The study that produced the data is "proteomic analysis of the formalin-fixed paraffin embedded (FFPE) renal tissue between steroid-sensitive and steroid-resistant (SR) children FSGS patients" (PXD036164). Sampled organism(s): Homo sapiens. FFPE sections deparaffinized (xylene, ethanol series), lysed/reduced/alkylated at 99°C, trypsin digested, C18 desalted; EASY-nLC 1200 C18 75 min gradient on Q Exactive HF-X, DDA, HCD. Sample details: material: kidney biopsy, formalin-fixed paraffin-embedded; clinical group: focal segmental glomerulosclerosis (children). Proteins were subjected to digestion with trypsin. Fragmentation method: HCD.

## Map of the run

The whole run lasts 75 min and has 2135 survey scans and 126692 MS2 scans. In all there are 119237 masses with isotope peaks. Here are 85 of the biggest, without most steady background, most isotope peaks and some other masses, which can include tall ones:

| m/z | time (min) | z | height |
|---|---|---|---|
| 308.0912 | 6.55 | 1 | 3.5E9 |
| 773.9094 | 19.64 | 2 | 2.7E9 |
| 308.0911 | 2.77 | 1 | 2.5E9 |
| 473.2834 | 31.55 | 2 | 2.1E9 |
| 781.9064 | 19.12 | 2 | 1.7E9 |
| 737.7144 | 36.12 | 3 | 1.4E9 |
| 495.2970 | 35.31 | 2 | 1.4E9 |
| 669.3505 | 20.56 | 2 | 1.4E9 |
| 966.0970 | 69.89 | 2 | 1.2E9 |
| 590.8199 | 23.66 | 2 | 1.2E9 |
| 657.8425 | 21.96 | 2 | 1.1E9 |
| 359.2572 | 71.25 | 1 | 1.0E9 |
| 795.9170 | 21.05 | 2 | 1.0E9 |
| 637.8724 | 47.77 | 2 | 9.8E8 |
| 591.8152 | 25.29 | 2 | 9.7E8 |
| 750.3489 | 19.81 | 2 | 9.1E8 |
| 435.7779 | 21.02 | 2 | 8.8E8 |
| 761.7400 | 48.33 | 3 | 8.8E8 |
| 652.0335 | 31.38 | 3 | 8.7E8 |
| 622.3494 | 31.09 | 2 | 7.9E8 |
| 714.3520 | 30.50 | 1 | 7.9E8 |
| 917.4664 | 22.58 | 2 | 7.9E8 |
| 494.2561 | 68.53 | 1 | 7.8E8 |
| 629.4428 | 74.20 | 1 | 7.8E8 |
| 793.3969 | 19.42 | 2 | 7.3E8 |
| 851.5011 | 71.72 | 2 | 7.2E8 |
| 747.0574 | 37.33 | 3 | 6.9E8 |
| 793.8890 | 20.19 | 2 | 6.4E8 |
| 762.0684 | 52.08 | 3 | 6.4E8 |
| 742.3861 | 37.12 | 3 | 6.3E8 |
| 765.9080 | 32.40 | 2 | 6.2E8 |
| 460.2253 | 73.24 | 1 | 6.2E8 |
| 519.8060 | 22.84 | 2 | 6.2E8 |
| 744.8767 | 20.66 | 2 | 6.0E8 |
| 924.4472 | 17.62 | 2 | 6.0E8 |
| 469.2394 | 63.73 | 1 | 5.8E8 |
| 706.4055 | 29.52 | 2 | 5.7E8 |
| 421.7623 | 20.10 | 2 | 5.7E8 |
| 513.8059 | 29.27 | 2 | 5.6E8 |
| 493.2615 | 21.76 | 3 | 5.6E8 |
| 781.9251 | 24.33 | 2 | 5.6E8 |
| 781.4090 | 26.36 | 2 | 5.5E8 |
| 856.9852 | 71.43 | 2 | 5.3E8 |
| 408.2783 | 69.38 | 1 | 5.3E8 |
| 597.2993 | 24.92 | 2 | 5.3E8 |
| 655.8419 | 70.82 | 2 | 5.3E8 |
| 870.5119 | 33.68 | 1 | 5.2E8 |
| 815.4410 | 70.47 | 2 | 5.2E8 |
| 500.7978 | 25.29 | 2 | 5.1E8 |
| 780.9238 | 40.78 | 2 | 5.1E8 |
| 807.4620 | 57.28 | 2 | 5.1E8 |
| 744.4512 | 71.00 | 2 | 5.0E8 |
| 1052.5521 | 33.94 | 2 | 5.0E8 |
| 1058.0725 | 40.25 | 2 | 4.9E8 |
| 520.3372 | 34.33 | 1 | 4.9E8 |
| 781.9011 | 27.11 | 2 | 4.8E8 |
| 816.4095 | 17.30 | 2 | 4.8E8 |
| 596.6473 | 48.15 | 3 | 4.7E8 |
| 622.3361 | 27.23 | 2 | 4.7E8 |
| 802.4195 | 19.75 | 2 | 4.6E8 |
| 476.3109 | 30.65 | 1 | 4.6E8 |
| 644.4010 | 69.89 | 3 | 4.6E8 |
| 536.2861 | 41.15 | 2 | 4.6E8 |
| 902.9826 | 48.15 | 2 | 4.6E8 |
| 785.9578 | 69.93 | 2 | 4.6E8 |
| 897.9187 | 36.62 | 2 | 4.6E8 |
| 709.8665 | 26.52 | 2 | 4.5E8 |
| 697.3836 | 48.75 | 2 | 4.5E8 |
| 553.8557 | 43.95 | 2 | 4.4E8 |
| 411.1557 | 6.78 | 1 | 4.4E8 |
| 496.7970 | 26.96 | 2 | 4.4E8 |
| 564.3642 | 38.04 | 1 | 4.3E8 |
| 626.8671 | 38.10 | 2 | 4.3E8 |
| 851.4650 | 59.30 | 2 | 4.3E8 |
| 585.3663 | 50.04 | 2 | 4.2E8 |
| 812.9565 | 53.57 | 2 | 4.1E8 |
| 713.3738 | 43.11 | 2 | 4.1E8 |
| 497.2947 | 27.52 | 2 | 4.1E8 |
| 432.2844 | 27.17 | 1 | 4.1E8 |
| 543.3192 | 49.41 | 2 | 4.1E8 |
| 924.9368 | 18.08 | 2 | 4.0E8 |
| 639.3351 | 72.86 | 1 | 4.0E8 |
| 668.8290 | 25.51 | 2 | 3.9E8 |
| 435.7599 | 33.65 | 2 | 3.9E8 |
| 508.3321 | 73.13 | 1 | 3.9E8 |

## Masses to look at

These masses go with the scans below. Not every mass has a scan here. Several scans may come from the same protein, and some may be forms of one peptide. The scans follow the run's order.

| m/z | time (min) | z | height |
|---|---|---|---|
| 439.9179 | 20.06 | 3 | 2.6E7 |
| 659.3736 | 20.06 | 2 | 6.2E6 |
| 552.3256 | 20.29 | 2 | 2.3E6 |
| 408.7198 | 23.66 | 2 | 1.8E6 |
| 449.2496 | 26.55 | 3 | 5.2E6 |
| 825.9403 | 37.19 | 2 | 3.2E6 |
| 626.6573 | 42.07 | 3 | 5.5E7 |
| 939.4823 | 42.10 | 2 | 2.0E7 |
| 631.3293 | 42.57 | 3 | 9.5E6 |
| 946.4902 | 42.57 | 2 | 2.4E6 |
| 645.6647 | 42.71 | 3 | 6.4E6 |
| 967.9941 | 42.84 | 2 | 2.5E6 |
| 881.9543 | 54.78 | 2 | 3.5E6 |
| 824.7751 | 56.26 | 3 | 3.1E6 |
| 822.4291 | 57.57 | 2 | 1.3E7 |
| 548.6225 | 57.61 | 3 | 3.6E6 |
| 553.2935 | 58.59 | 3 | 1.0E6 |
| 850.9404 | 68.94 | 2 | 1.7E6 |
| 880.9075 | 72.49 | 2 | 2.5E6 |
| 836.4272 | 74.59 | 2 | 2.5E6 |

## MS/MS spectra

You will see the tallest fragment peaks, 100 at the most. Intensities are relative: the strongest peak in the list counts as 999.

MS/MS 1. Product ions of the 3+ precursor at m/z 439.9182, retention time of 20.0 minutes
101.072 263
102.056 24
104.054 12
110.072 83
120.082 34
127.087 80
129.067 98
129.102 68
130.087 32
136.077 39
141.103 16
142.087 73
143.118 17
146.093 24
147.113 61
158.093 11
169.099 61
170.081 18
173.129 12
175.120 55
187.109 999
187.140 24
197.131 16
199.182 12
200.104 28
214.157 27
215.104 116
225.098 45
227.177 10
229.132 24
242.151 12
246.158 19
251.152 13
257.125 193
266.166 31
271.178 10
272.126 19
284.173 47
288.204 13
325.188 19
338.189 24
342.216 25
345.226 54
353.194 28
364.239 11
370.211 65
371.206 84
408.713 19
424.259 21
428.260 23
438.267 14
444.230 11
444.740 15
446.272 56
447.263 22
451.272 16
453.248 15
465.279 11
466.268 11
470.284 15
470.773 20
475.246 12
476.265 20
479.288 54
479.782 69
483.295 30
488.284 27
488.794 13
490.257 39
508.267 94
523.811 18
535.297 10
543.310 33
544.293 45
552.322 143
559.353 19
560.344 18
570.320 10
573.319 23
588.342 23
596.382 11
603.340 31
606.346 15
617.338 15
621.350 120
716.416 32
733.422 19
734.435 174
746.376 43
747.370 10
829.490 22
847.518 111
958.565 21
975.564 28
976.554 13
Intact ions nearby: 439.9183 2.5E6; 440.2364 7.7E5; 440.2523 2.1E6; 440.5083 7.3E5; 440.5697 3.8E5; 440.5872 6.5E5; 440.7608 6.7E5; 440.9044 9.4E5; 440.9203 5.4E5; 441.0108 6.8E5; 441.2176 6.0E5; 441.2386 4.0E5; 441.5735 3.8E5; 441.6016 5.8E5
Peptide call: DVGAQILLHSHK 0.99
From: Cytosolic non-specific dipeptidase (CNDP2, Q96KP4)
Explained peaks: 101.07 (Q immonium); 110.07 (H immonium); 129.07 (internal GA); 129.10 (y1-H2O); 130.09 (y1-NH3); 147.11 (y1); 187.11 (a2); 199.18 (internal IL-CO); 200.10 (internal AQ); 214.16 (internal QI-CO); 215.10 (b2); 225.10 (internal HS); 227.18 (internal IL); 242.15 (internal QI); 251.15 (internal LH); 257.13 (internal GAQ); 272.13 (b3); 284.17 (y2); 353.19 (y3-H2O); 370.21 (internal GAQI); 371.21 (y3); 424.26 (y7++); 451.27 (internal LLHS); 475.25 (internal LHSH); 479.29 (y8-H2O++); 479.78 (y8-NH3++); 490.26 (y4-H2O); 508.27 (y4); 523.81 (y9++); 552.32 (y10++); 603.34 (y5-H2O); 621.35 (y5); 734.44 (y6); 847.52 (y7)

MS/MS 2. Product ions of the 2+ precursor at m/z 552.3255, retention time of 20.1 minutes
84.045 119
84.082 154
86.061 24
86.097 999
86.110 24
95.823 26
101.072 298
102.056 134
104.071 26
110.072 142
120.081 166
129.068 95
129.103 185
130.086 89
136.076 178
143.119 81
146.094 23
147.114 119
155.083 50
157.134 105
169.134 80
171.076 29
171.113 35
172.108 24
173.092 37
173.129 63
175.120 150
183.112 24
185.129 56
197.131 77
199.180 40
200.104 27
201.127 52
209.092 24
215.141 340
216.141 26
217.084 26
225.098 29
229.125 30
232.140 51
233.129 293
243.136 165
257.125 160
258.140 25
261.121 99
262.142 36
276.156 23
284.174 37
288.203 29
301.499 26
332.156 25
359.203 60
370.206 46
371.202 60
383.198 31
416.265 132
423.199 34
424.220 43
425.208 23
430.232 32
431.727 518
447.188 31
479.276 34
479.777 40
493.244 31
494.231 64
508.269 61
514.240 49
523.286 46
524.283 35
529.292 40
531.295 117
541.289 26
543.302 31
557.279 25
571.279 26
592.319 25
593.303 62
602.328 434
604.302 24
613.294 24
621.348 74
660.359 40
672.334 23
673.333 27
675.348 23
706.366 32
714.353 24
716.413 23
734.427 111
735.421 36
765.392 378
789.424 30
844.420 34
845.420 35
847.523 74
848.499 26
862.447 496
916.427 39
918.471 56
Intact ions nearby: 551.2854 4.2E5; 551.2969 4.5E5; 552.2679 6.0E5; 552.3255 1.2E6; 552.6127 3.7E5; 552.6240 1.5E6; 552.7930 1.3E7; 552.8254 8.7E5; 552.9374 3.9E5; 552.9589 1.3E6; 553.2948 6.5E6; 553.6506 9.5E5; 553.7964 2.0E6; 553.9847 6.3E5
Against scan 1, this peptide measures about 214.10 Da lighter. The peaks in common include that scan's y1, y2, y3, y4, y5, y6 and y7.
Peptide call: GAQILLHSHK 0.99
From: Cytosolic non-specific dipeptidase (CNDP2, Q96KP4)
Explained peaks: 84.05 (Q-NH3 immonium); 84.08 (K-NH3 immonium); 86.10 (L/I immonium); 101.07 (a2); 110.07 (H immonium); 129.07 (b2); 129.10 (y1-H2O); 130.09 (y1-NH3); 147.11 (y1); 229.13 (a3); 257.13 (b3); 284.17 (y2); 359.20 (y6-NH3++); 370.21 (b4); 371.20 (y3); 479.28 (b9++); 479.78 (y8-NH3++); 508.27 (y4); 621.35 (y5); 716.41 (b7-NH3); 734.43 (y6); 847.52 (y7)

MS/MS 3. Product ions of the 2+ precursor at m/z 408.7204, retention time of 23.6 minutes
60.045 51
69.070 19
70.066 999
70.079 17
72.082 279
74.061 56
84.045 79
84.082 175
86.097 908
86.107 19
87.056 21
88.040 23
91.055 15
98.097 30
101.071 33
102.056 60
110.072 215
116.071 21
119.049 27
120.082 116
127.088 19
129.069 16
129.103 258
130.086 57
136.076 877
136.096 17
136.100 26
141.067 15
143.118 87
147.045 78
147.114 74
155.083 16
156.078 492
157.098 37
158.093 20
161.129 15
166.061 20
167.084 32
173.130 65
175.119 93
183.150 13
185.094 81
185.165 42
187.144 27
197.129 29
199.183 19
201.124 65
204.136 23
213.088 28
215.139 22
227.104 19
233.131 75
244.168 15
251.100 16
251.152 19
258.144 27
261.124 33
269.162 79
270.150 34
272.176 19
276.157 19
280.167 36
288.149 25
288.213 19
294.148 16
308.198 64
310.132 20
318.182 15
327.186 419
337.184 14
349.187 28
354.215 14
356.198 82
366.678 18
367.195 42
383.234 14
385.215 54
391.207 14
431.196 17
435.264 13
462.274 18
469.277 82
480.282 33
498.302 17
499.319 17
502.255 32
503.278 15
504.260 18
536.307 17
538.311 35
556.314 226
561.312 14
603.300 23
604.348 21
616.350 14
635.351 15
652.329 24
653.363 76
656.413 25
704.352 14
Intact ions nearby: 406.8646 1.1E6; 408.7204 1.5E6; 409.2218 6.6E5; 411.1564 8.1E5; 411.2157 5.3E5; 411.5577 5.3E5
Peptide call: YPSLSLH 0.95; else YPSLSIH 0.05
Leucine and isoleucine cannot be told apart here.
From: Cytosolic non-specific dipeptidase (CNDP2, Q96KP4) (or a close relative)
Explained peaks (first sequence): 60.05 (S immonium); 70.07 (P immonium); 86.10 (L/I immonium); 110.07 (H immonium); 136.08 (Y immonium); 156.08 (y1); 157.10 (internal PS-CO); 173.13 (internal SL-CO); 185.09 (internal PS); 201.12 (internal SL); 233.13 (a2); 251.15 (y2-H2O); 261.12 (b2); 269.16 (y2); 318.18 (y6-H2O++); 327.19 (y6++); 356.20 (y3); 469.28 (y4); 556.31 (y5); 635.35 (y6-H2O); 653.36 (y6)

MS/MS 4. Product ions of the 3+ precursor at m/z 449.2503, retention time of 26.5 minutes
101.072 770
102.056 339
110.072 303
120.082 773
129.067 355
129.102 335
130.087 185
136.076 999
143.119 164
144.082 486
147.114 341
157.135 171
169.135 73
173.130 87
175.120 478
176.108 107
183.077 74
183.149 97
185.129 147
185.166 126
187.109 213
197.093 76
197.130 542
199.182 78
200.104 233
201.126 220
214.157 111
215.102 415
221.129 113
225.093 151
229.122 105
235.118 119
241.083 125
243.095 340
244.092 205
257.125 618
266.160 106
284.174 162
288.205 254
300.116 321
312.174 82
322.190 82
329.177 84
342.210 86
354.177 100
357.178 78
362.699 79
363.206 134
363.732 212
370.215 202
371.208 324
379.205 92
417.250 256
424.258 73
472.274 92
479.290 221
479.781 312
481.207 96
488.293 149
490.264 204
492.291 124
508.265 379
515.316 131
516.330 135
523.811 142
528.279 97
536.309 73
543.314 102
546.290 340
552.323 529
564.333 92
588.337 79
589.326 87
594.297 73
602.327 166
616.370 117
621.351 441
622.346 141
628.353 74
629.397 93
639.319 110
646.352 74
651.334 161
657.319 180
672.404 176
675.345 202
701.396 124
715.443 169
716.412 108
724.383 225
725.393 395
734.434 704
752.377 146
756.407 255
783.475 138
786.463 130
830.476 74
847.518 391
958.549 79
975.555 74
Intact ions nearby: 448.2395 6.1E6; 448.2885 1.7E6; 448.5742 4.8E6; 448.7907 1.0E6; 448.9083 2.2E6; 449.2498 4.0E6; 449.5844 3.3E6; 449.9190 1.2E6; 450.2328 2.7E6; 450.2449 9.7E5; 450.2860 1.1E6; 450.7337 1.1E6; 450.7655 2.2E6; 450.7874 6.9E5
Against scan 1, this peptide measures about 28.00 Da heavier. Shared peaks include that scan's y3, y4, y5, y6, y7, y7++, y9++ and y10++. Shifted by that mass: scan 1's b2 to 243.10, b3 to 300.12.
Peptide call: (+27.99)-DVGAQILLHSHK 0.80
From: Cytosolic non-specific dipeptidase (CNDP2, Q96KP4), if the peptide is right
Explained peaks: 101.07 (Q immonium); 110.07 (H immonium); 129.10 (y1-H2O); 130.09 (y1-NH3); 147.11 (y1); 215.10 (a2); 243.10 (b2); 257.13 (internal GAQ); 266.16 (y2-H2O); 284.17 (y2); 300.12 (b3); 354.18 (y3-NH3); 371.21 (y3); 424.26 (y7++); 479.29 (y8-H2O++); 479.78 (y8-NH3++); 481.21 (b5-H2O); 488.29 (y8++); 508.27 (y4); 523.81 (y9++); 543.31 (y10-H2O++); 552.32 (y10++); 594.30 (b6-H2O); 621.35 (y5); 716.41 (y6-H2O); 725.39 (b7); 734.43 (y6); 847.52 (y7); 958.55 (y8-NH3)

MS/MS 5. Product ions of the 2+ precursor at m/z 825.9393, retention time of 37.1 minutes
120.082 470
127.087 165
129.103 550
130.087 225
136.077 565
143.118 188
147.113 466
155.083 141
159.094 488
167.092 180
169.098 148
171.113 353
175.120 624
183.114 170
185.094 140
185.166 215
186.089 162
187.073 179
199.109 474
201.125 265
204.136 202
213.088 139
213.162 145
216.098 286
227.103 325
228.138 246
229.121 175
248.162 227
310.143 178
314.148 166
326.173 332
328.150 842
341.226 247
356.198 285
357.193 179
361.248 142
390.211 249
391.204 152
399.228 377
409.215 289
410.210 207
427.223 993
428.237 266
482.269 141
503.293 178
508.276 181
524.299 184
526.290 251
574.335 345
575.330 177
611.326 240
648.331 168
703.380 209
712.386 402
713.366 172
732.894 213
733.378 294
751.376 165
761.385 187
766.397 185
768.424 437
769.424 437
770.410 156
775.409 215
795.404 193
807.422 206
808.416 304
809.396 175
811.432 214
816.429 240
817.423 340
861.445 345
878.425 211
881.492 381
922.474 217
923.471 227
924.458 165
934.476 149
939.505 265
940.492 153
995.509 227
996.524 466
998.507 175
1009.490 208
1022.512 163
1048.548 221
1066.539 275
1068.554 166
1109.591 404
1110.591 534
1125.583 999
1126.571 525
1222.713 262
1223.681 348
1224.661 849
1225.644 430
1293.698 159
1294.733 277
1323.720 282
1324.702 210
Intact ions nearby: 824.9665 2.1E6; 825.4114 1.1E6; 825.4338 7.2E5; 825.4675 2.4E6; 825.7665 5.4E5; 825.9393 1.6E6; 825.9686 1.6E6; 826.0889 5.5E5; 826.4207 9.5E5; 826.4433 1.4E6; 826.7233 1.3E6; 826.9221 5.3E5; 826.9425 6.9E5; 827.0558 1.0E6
Peptide call: TPEVVGEQVTSYLTK 0.99
From: Cytosolic non-specific dipeptidase (CNDP2, Q96KP4)
Explained peaks: 129.10 (y1-H2O); 130.09 (y1-NH3); 136.08 (Y immonium); 147.11 (y1); 171.11 (a2); 199.11 (b2); 248.16 (y2); 310.14 (b3-H2O); 326.17 (internal PEV); 328.15 (b3); 361.25 (y3); 399.23 (a4); 409.22 (b4-H2O); 427.22 (b4); 508.28 (b5-H2O); 524.30 (y4); 526.29 (b5); 712.39 (y6); 766.40 (y14-H2O++); 775.41 (y14++); 817.42 (p-NH3++); 922.47 (y8-NH3); 923.47 (y8-NH3 13C); 939.51 (y8); 1022.51 (b10-H2O); 1068.55 (y9); 1125.58 (y10); 1224.66 (y11); 1323.72 (y12)

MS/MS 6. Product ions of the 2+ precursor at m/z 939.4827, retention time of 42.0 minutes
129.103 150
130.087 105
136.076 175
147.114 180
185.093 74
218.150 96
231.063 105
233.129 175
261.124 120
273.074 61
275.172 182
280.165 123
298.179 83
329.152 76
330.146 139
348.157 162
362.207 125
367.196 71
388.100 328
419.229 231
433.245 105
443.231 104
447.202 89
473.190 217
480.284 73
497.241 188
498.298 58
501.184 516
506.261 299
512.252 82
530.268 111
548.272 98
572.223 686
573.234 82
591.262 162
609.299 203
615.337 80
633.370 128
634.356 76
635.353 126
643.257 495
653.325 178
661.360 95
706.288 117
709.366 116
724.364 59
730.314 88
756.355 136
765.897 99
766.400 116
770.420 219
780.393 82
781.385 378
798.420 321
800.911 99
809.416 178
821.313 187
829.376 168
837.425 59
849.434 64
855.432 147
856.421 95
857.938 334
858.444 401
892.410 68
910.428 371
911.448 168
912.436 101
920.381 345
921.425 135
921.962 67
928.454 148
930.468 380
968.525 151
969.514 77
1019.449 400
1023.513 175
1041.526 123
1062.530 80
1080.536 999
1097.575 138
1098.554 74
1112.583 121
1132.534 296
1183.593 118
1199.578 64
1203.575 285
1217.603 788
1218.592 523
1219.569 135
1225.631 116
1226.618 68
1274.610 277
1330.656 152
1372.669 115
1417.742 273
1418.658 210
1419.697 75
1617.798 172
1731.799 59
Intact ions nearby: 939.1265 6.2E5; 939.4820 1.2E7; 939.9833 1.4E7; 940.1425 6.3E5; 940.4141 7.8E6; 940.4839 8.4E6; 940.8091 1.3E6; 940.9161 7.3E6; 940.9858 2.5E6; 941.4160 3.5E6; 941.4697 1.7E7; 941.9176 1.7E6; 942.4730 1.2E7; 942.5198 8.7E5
Relative to scan 3, the neutral mass is about 1061.52 Da heavier. Shared peaks include that scan's b2. Moved by the same mass, divided by the ion's charge: that scan's y1 to 1217.60 (y13 here), y6++ to 857.94 (y18++ here).
Peptide call: YPSLSLHGIEGAFSGSGAK 0.99
From: Cytosolic non-specific dipeptidase (CNDP2, Q96KP4)
Explained peaks: 129.10 (y1-H2O); 130.09 (y1-NH3); 136.08 (Y immonium); 147.11 (y1); 185.09 (internal PS); 218.15 (y2); 233.13 (a2); 261.12 (b2); 275.17 (y3); 280.17 (internal PSL-H2O); 298.18 (internal PSL); 330.15 (b3-H2O); 348.16 (b3); 362.21 (y4); 419.23 (y5); 443.23 (b4-H2O); 447.20 (y10-NH3++); 506.26 (y6); 512.25 (y11++); 530.27 (b5-H2O); 548.27 (b5); 609.30 (y13++); 635.35 (internal PSLSLH); 653.33 (y7); 661.36 (b6); 709.37 (y15++); 724.36 (y8); 765.90 (y16++); 766.40 (y16++ 13C); 770.42 (a7); 780.39 (b7-H2O); 781.39 (y9); 798.42 (b7); 800.91 (y17-NH3++); 809.42 (y17++); 837.43 (b8-H2O); 849.43 (y18-NH3++); 855.43 (b8); 857.94 (y18++); 858.44 (y18++ 13C); 892.41 (y10-H2O); 910.43 (y10); 930.47 (p-H2O++); 968.53 (b9); 1023.51 (y11); 1062.53 (y12-H2O); 1080.54 (y12); 1097.58 (b10); 1199.58 (y13-H2O); 1217.60 (y13); 1225.63 (b12); 1330.66 (y14); 1372.67 (b13); 1617.80 (y17); 1731.80 (b18)

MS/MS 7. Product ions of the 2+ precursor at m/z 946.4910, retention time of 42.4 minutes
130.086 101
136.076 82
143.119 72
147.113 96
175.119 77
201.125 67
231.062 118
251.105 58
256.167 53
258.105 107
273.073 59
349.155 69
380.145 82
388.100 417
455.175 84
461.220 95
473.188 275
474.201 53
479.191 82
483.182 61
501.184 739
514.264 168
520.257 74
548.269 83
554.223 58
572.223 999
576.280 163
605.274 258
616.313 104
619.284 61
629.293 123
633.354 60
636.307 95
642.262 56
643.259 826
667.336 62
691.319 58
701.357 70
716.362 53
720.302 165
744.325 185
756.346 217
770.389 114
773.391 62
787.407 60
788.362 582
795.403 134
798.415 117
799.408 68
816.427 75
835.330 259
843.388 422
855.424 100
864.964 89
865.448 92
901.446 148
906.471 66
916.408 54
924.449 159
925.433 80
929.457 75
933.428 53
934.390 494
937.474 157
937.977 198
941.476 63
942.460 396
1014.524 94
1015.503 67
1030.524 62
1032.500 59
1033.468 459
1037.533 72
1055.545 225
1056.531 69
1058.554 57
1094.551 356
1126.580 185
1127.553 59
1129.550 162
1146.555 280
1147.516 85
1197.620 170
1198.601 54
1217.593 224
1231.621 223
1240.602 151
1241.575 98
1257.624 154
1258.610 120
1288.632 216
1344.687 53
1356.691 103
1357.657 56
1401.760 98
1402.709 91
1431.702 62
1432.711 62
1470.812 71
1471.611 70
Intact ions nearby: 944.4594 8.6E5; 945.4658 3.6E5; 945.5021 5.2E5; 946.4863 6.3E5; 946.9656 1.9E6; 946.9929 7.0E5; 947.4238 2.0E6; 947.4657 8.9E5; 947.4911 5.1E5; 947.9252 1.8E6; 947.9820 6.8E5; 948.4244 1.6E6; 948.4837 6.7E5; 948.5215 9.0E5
Peptide call: no peptide assigned

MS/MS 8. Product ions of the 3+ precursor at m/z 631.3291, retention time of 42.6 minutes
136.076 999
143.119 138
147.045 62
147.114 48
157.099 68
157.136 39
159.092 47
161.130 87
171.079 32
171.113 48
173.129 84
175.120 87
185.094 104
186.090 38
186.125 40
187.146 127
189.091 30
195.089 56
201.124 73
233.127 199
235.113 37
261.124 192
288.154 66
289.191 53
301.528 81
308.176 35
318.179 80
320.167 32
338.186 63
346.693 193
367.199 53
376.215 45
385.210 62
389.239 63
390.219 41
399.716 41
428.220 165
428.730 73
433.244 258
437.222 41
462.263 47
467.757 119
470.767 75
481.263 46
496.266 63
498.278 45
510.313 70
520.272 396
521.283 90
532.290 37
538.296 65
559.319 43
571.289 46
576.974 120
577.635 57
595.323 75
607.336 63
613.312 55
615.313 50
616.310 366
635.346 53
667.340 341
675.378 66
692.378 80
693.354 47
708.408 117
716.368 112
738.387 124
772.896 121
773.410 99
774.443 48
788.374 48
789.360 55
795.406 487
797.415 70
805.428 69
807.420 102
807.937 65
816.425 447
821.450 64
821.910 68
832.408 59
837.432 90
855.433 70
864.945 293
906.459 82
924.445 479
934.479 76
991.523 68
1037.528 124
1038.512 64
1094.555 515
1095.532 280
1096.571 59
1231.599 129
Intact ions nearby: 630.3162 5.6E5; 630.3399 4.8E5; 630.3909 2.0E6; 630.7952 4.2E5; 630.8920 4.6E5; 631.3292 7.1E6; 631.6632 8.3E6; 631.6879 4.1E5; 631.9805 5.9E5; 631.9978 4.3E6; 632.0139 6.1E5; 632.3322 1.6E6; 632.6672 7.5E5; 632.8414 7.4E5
Peptide call: no reliable match

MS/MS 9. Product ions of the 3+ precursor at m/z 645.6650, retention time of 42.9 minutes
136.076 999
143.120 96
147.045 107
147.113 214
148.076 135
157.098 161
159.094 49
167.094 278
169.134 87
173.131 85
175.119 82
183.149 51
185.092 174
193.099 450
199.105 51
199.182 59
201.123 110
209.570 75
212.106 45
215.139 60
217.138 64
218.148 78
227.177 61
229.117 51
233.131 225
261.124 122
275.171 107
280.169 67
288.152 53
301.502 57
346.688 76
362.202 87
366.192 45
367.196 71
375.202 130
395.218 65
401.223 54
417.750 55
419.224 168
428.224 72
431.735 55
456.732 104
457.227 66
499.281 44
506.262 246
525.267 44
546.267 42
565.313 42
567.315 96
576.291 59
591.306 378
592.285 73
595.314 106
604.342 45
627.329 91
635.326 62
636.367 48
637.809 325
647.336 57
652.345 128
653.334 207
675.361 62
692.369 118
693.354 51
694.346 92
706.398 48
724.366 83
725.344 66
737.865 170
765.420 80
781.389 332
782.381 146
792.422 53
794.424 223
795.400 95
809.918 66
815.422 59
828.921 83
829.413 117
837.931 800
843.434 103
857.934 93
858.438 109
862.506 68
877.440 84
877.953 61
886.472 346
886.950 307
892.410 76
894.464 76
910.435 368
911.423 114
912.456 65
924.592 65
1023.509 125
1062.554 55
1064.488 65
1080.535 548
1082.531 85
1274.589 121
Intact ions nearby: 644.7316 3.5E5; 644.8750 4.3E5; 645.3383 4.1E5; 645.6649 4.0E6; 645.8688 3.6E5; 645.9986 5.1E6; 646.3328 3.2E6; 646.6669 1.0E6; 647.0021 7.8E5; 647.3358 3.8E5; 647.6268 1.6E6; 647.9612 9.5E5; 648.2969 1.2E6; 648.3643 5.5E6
Relative to scan 6, this peptide measures about 57.02 Da heavier. Recurring here: scan 6's y5, y6, y7, y8, y9, y10, y11 and y12. Moved by the same mass, divided by the ion's charge: scan 6's b8 to 912.46, y13++ to 637.81, y15++ to 737.87, y16++ to 794.42, y17++ to 837.93.
Peptide call: YPSLSLH(+57.02)GIEGAFSGSGAK 0.90
From: Cytosolic non-specific dipeptidase (CNDP2, Q96KP4)
Explained peaks: 136.08 (Y immonium); 147.11 (y1); 157.10 (internal PS-CO); 185.09 (internal PS); 201.12 (y2-NH3); 218.15 (y2); 233.13 (a2); 261.12 (b2); 275.17 (y3); 362.20 (y4); 419.22 (y5); 428.22 (b7++); 456.73 (b8++); 506.26 (y6); 591.31 (y18+++); 635.33 (y7-H2O); 637.81 (y13++); 653.33 (y7); 692.37 (internal PSLSLH(+57.02)); 694.35 (y14++); 724.37 (y8); 737.87 (y15++); 781.39 (y9); 794.42 (y16++); 828.92 (y17-H2O++); 829.41 (y17-NH3++); 837.93 (y17++); 877.44 (y18-H2O++); 877.95 (y18-NH3++); 892.41 (y10-H2O); 894.46 (b8-H2O); 910.44 (y10); 912.46 (b8); 1023.51 (y11); 1080.54 (y12); 1274.59 (y13)

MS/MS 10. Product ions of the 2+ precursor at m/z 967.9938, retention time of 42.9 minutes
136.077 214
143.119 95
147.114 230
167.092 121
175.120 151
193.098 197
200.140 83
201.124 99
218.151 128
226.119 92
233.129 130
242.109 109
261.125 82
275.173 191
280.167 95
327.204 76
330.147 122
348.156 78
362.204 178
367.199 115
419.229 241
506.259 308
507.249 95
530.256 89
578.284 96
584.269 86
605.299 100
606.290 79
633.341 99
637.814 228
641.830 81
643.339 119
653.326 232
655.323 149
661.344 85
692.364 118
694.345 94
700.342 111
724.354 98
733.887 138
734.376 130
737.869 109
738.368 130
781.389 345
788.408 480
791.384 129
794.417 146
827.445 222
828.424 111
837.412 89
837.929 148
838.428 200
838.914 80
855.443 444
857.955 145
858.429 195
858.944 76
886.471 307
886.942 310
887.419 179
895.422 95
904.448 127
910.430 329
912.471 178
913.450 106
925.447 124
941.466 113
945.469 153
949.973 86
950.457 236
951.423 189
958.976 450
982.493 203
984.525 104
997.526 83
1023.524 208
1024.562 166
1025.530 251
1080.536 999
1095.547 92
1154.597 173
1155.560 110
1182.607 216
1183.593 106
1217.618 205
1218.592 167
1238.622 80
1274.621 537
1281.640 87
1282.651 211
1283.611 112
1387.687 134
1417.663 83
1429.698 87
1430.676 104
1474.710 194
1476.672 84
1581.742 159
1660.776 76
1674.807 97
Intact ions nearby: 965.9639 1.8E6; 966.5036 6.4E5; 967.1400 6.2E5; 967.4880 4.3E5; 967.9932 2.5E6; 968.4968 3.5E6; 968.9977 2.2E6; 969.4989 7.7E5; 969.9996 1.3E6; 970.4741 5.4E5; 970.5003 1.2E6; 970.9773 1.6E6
Same neutral mass as scan 9, at another charge and at about the same time. Shared peaks include scan 9's y10, y11, y12, y13++, y14++, y15++, y16++ and y17++.
Peptide call: YPSLSLH(+57.02)GIEGAFSGSGAK 0.90
From: Cytosolic non-specific dipeptidase (CNDP2, Q96KP4)
Explained peaks: 136.08 (Y immonium); 147.11 (y1); 200.14 (y2-H2O); 201.12 (y2-NH3); 218.15 (y2); 233.13 (a2); 261.13 (b2); 275.17 (y3); 330.15 (b3-H2O); 348.16 (b3); 362.20 (y4); 419.23 (y5); 506.26 (y6); 530.26 (b5-H2O); 637.81 (y13++); 641.83 (b12++); 643.34 (b6-H2O); 653.33 (y7); 694.35 (y14++); 724.35 (y8); 737.87 (y15++); 738.37 (y15++ 13C); 781.39 (y9); 794.42 (y16++); 827.45 (a7); 837.41 (b7-H2O); 837.93 (y17++); 838.43 (y17++ 13C); 855.44 (b7); 910.43 (y10); 912.47 (b8); 958.98 (p-H2O++); 1023.52 (y11); 1025.53 (b9); 1080.54 (y12); 1154.60 (b10); 1274.62 (y13); 1282.65 (b12); 1387.69 (y14); 1429.70 (b13); 1474.71 (y15); 1660.78 (b16)

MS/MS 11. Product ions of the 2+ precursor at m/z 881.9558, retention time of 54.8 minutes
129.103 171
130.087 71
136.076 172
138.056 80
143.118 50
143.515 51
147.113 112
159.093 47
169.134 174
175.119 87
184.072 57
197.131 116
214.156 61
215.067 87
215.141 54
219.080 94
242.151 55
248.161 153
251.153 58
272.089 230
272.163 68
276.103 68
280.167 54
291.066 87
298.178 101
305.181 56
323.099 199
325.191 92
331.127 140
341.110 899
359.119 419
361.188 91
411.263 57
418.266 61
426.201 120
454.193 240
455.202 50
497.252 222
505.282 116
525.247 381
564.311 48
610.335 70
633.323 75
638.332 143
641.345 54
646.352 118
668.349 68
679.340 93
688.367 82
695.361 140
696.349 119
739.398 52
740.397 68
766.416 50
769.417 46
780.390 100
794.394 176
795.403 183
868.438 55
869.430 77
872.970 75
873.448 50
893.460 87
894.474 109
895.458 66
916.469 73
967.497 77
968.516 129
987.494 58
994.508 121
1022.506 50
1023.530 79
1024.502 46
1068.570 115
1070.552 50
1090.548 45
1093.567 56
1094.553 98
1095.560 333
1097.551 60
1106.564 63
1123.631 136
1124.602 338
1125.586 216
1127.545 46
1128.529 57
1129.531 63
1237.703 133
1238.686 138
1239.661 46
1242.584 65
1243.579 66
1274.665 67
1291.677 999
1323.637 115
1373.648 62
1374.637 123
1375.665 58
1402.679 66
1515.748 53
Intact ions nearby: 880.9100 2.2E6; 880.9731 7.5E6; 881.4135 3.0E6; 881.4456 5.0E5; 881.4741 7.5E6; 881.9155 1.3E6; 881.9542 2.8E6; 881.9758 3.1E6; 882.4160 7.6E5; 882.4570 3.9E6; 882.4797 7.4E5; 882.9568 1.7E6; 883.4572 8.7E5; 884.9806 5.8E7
Peptide call: (+27.99)-EGGSIPVTLTFQEATGK 0.90
From: Cytosolic non-specific dipeptidase (CNDP2, Q96KP4)
Explained peaks: 129.10 (y1-H2O); 130.09 (y1-NH3); 147.11 (y1); 215.07 (b2); 272.09 (b3); 280.17 (internal SIP-H2O); 298.18 (internal SIP); 305.18 (y3); 331.13 (a4); 341.11 (b4-H2O); 359.12 (b4); 411.26 (internal IPVT); 454.19 (b5-H2O); 633.32 (y6); 646.35 (y12++); 766.42 (y15-NH3++); 780.39 (y7); 873.45 (p-NH3++); 994.51 (y9); 1095.56 (y10); 1274.67 (y12-NH3); 1291.68 (y12)

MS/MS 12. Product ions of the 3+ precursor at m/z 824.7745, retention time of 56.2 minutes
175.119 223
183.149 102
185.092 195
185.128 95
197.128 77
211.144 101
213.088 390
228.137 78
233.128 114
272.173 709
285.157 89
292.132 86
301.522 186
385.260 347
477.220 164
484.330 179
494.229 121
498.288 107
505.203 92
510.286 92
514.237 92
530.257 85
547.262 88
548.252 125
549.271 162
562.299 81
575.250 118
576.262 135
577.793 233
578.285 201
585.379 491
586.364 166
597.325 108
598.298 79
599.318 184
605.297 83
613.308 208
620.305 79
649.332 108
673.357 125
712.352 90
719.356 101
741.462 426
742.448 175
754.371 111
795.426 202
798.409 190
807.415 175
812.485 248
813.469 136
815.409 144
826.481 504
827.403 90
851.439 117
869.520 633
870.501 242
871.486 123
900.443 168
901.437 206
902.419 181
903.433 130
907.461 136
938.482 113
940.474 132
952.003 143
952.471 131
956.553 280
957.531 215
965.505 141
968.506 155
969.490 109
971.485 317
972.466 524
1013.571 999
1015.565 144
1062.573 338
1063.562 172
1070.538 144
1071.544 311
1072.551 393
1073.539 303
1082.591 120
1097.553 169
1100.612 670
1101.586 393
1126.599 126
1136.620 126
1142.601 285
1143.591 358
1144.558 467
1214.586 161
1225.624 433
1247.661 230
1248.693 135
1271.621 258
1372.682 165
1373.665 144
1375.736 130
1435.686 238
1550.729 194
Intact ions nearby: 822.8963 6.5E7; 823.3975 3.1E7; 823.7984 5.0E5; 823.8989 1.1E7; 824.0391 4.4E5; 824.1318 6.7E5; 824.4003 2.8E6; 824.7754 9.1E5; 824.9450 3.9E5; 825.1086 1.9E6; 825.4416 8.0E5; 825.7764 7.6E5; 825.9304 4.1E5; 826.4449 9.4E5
Compared with scan 6, this peptide measures about 594.35 Da heavier. Recurring here: scan 6's b7, b9, b10, b12 and b13. Shifted by that mass: scan 6's y1 to 741.46 (y6 here), y2 to 812.49 (y7 here), y3 to 869.52 (y8 here), y4 to 956.55 (y9 here), y5 to 1013.57 (y10 here).
Peptide call: YPSLSLHGIEGAFSGSGAK(+27.99)TVIPR 0.90
From: Cytosolic non-specific dipeptidase (CNDP2, Q96KP4)
Explained peaks: 175.12 (y1); 233.13 (a2); 272.17 (y2); 285.16 (internal GAK(+27.99)); 385.26 (y3); 484.33 (y4); 498.29 (y10-H2O++); 530.26 (b5-H2O); 577.79 (b11++); 585.38 (y5); 613.31 (b12++); 741.46 (y6); 798.41 (b7); 812.49 (y7); 869.52 (y8); 956.55 (y9); 968.51 (b9); 1013.57 (y10); 1082.59 (y11-H2O); 1097.55 (b10); 1100.61 (y11); 1225.62 (b12); 1247.66 (y12); 1372.68 (b13); 1375.74 (y14)

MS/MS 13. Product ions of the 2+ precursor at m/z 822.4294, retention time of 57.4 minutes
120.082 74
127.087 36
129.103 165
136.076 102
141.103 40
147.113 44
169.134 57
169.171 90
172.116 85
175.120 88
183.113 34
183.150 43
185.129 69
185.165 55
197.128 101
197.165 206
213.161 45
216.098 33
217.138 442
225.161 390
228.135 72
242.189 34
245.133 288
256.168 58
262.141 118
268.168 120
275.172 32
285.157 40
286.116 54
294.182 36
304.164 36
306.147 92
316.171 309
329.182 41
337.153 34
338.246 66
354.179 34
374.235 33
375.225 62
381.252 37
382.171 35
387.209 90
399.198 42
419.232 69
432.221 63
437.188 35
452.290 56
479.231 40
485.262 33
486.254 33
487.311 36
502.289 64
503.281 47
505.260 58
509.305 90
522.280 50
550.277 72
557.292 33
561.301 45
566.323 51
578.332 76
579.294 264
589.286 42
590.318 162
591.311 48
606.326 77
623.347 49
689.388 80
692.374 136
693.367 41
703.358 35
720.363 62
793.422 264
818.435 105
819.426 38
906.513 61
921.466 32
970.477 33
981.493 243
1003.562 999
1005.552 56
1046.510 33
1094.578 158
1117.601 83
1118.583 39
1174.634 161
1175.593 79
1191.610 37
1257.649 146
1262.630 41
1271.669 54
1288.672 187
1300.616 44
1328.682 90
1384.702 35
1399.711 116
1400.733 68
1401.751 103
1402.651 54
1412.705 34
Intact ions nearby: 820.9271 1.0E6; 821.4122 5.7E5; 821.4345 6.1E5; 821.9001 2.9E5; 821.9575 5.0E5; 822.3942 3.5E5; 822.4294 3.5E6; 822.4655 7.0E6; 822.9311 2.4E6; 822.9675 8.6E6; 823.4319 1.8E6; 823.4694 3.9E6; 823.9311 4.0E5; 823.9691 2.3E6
Peptide call: MLAAYLYEVSQLKD 0.99
From: Cytosolic non-specific dipeptidase (CNDP2, Q96KP4)
Explained peaks: 136.08 (Y immonium); 217.14 (a2); 245.13 (b2); 256.17 (internal LAA); 262.14 (y2); 306.15 (internal AAY); 316.17 (b3); 329.18 (internal SQL); 375.23 (y3); 387.21 (b4); 419.23 (internal LAAY); 486.25 (y4-NH3); 503.28 (y4); 522.28 (a5); 550.28 (b5); 590.32 (y5); 689.39 (y6); 818.44 (y7); 981.49 (y8); 1094.58 (y9); 1257.65 (y10); 1328.68 (y11); 1399.71 (y12)

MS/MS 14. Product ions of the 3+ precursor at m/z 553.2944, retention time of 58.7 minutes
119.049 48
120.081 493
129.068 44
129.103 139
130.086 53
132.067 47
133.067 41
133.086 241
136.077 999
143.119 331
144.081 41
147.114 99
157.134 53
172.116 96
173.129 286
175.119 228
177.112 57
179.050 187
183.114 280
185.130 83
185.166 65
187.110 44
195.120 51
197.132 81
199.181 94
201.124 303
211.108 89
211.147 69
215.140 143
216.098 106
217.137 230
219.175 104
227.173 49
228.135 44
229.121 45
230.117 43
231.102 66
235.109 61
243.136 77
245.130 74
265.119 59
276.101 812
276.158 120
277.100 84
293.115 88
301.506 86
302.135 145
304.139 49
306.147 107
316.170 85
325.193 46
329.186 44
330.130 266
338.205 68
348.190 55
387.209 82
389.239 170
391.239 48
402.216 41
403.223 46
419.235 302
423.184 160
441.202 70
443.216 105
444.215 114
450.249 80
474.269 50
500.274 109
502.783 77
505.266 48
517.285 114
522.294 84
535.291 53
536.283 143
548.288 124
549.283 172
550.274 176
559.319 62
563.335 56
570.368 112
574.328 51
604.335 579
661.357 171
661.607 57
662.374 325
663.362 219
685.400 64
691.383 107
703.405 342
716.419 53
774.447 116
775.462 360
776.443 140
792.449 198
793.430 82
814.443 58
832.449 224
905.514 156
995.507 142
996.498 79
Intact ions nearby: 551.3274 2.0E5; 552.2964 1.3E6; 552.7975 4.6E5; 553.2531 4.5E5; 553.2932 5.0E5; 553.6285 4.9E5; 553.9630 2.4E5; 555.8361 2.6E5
Compared with scan 13, this peptide measures about 14.02 Da heavier. Shared peaks include that scan's b2, b3, b4 and b5. Moved by the same mass: that scan's y2 to 276.16, y3 to 389.24, y5 to 604.34, y6 to 703.41, y7 to 832.45.
Peptide call: MLAAYLYEVSQLK(+14.02)D 0.70; else MLAAYLYEVSQLKD(+14.02) 0.20
The fragments leave the site open.
From: Cytosolic non-specific dipeptidase (CNDP2, Q96KP4)
Explained peaks (first sequence): 136.08 (Y immonium); 195.12 (y3++); 217.14 (a2); 245.13 (b2); 276.16 (y2); 306.15 (internal AAY); 316.17 (b3); 329.19 (internal SQL); 387.21 (b4); 389.24 (y3); 419.24 (internal LAAY); 444.22 (internal EVSQ); 500.27 (y4-NH3); 505.27 (internal LYEV); 550.27 (b5); 604.34 (y5); 663.36 (b6); 685.40 (y6-H2O); 703.41 (y6); 814.44 (y7-H2O); 832.45 (y7); 995.51 (y8)

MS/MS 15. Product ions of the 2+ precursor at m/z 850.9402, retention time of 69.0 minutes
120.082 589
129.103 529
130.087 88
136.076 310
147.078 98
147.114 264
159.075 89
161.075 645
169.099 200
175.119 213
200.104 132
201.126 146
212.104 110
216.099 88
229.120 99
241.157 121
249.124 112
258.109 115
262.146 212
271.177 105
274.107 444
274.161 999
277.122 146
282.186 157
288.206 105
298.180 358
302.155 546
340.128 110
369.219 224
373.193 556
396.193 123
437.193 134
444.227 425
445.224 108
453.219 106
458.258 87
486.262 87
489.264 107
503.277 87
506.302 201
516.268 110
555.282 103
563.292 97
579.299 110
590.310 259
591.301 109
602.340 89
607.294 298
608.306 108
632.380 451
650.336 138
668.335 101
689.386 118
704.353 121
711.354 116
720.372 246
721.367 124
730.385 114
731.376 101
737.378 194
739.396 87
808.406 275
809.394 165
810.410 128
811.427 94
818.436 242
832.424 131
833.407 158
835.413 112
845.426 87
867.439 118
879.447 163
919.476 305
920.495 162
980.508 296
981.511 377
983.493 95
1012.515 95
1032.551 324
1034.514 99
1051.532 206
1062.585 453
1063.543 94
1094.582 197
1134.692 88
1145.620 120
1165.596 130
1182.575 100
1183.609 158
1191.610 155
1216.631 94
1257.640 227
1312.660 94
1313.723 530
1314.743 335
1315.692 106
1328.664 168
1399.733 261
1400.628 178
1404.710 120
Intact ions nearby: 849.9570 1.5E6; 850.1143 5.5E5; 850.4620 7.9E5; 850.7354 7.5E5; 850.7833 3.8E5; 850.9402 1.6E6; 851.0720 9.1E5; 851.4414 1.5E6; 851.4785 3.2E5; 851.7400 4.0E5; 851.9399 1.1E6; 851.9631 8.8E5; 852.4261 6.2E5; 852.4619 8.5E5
Compared with scan 13, this peptide measures about 57.02 Da heavier. Shared peaks include scan 13's y4, y5, y6, y7, y9, y10, y11 and y12. Moved by the same mass: scan 13's b2 to 302.16, b3 to 373.19, b4 to 444.23, b5 to 607.29.
Peptide call: (+57.02)-MLAAYLYEVSQLKD 0.75
From: Cytosolic non-specific dipeptidase (CNDP2, Q96KP4), if the peptide is right
Explained peaks: 136.08 (Y immonium); 161.08 (a1); 274.16 (a2); 302.16 (b2); 373.19 (b3); 444.23 (b4); 486.26 (y4-NH3); 503.28 (y4); 579.30 (a5); 590.31 (y5); 607.29 (b5); 689.39 (y6); 720.37 (b6); 818.44 (y7); 1094.58 (y9); 1257.64 (y10); 1328.66 (y11); 1399.73 (y12)

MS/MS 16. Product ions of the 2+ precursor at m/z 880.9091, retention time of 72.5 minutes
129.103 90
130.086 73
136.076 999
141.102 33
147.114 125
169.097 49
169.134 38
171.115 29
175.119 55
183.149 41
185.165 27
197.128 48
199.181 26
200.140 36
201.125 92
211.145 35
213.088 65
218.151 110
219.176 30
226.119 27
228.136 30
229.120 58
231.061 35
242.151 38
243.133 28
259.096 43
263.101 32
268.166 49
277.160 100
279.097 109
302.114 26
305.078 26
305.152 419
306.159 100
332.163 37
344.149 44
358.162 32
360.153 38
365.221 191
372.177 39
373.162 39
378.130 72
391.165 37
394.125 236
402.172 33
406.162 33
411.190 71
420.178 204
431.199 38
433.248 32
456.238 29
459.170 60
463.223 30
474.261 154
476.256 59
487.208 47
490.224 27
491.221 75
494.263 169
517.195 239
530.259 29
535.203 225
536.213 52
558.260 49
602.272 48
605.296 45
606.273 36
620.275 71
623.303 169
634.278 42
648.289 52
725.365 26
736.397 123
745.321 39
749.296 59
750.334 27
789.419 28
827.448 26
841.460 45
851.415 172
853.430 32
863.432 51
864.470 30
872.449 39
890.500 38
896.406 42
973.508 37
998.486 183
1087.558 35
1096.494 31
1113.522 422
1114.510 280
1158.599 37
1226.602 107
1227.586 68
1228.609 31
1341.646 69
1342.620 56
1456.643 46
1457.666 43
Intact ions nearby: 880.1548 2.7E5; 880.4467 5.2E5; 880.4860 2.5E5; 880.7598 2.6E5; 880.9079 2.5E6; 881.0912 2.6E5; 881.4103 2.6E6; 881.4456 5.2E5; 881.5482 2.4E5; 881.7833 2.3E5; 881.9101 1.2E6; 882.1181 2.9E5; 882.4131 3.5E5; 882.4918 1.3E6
Peptide call: (+27.99)-LYDDIDFDIEEFAK 0.75
From: Cytosolic non-specific dipeptidase (CNDP2, Q96KP4), if the peptide is right
Explained peaks: 129.10 (y1-H2O); 130.09 (y1-NH3); 136.08 (Y immonium); 147.11 (y1); 200.14 (y2-H2O); 201.13 (y2-NH3); 218.15 (y2); 229.12 (internal DI); 231.06 (internal DD); 243.13 (internal IE); 259.10 (internal EE); 277.16 (a2); 279.10 (internal YD); 305.15 (b2); 344.15 (internal DDI); 358.16 (internal DIE); 365.22 (y3); 372.18 (internal IEE); 378.13 (internal DFD); 394.13 (internal YDD); 402.17 (b3-H2O); 406.16 (internal EEF); 420.18 (b3); 476.26 (y4-H2O); 487.21 (internal DIEE); 494.26 (y4); 517.20 (b4-H2O); 535.20 (b4); 605.30 (y5-H2O); 606.27 (y5-NH3); 623.30 (y5); 648.29 (b5); 736.40 (y6); 745.32 (b6-H2O); 851.42 (y7); 998.49 (y8); 1096.49 (y9-NH3); 1113.52 (y9); 1226.60 (y10); 1341.65 (y11); 1456.64 (y12)

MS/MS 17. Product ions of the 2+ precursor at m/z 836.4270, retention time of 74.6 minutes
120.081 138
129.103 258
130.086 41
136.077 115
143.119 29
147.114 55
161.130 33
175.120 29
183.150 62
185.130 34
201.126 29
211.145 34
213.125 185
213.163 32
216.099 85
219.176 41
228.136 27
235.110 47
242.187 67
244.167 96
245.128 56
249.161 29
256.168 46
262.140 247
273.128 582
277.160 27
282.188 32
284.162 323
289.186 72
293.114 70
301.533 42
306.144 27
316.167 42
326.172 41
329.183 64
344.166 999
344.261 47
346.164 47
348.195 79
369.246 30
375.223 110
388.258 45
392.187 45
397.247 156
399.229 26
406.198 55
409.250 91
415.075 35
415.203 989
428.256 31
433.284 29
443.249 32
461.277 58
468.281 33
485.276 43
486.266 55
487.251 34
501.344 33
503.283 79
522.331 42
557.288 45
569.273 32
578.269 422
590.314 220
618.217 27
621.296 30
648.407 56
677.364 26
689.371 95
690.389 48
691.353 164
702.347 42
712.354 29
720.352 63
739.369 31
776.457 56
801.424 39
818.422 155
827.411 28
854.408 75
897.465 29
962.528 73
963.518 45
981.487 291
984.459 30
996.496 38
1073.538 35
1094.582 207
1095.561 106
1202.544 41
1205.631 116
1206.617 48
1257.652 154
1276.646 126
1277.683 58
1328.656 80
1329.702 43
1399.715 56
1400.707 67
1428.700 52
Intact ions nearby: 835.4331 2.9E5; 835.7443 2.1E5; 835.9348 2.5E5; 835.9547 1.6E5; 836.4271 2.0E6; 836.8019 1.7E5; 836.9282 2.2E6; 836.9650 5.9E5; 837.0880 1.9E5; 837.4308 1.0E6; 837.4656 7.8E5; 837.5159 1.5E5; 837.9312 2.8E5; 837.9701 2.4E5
Compared with scan 13, this peptide measures about 28.00 Da heavier. Shared peaks include scan 13's y4, y5, y7, y8, y9, y10, y11 and y12. Shifted by that mass: scan 13's b2 to 273.13, b3 to 344.17, b4 to 415.20, b5 to 578.27.
Peptide call: (+27.99)-MLAAYLYEVSQLKD 0.90
From: Cytosolic non-specific dipeptidase (CNDP2, Q96KP4)
Explained peaks: 136.08 (Y immonium); 185.13 (internal LA); 216.10 (internal SQ); 235.11 (internal AY); 242.19 (internal LK); 245.13 (a2); 256.17 (internal LAA); 262.14 (y2); 273.13 (b2); 293.11 (internal YE); 306.14 (internal AAY); 316.17 (a3); 329.18 (internal SQL); 344.17 (b3); 375.22 (y3); 406.20 (internal LYE); 415.20 (b4); 485.28 (y4-H2O); 503.28 (y4); 578.27 (b5); 590.31 (y5); 689.37 (y6); 691.35 (b6); 818.42 (y7); 827.41 (p-H2O++); 854.41 (b7); 981.49 (y8); 1094.58 (y9); 1257.65 (y10); 1328.66 (y11); 1399.72 (y12); 1400.71 (y12 13C)

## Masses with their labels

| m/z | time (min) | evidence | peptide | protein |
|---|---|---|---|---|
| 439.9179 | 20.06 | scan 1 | DVGAQILLHSHK | CNDP2 |
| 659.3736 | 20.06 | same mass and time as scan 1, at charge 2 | DVGAQILLHSHK | CNDP2 |
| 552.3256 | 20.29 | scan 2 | GAQILLHSHK | CNDP2 |
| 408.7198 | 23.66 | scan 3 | YPSLSLH | CNDP2 (or a close relative) |
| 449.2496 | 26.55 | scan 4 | (+27.99)-DVGAQILLHSHK (uncertain) | CNDP2, if the peptide is right |
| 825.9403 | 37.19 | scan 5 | TPEVVGEQVTSYLTK | CNDP2 |
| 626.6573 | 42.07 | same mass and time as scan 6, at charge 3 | YPSLSLHGIEGAFSGSGAK | CNDP2 |
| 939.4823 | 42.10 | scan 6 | YPSLSLHGIEGAFSGSGAK | CNDP2 |
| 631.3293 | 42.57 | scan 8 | unknown | - |
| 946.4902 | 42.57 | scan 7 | unknown | - |
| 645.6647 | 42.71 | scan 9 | YPSLSLH(+57.02)GIEGAFSGSGAK | CNDP2 |
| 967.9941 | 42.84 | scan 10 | YPSLSLH(+57.02)GIEGAFSGSGAK | CNDP2 |
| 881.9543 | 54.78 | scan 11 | (+27.99)-EGGSIPVTLTFQEATGK | CNDP2 |
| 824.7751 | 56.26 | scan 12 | YPSLSLHGIEGAFSGSGAK(+27.99)TVIPR | CNDP2 |
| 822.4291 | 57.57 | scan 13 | MLAAYLYEVSQLKD | CNDP2 |
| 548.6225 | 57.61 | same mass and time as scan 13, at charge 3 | MLAAYLYEVSQLKD | CNDP2 |
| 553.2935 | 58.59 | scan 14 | MLAAYLYEVSQLK(+14.02)D (site uncertain) | CNDP2 |
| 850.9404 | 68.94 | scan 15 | (+57.02)-MLAAYLYEVSQLKD (uncertain) | CNDP2, if the peptide is right |
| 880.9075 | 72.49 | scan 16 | (+27.99)-LYDDIDFDIEEFAK (uncertain) | CNDP2, if the peptide is right |
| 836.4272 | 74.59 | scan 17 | (+27.99)-MLAAYLYEVSQLKD | CNDP2 |

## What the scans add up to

- Scans 1, 2, 3, 5, 6, 9, 10, 11, 12, 13, 14 and 17: 8 peptides of Cytosolic non-specific dipeptidase (CNDP2, Q96KP4). These scans cover residues 290-301, 311-334, 349-363, 414-430 and 462-475 of its 475 residues. 1 of the peptides could also come from a close relative. Scans 4, 15 and 16 may belong here too.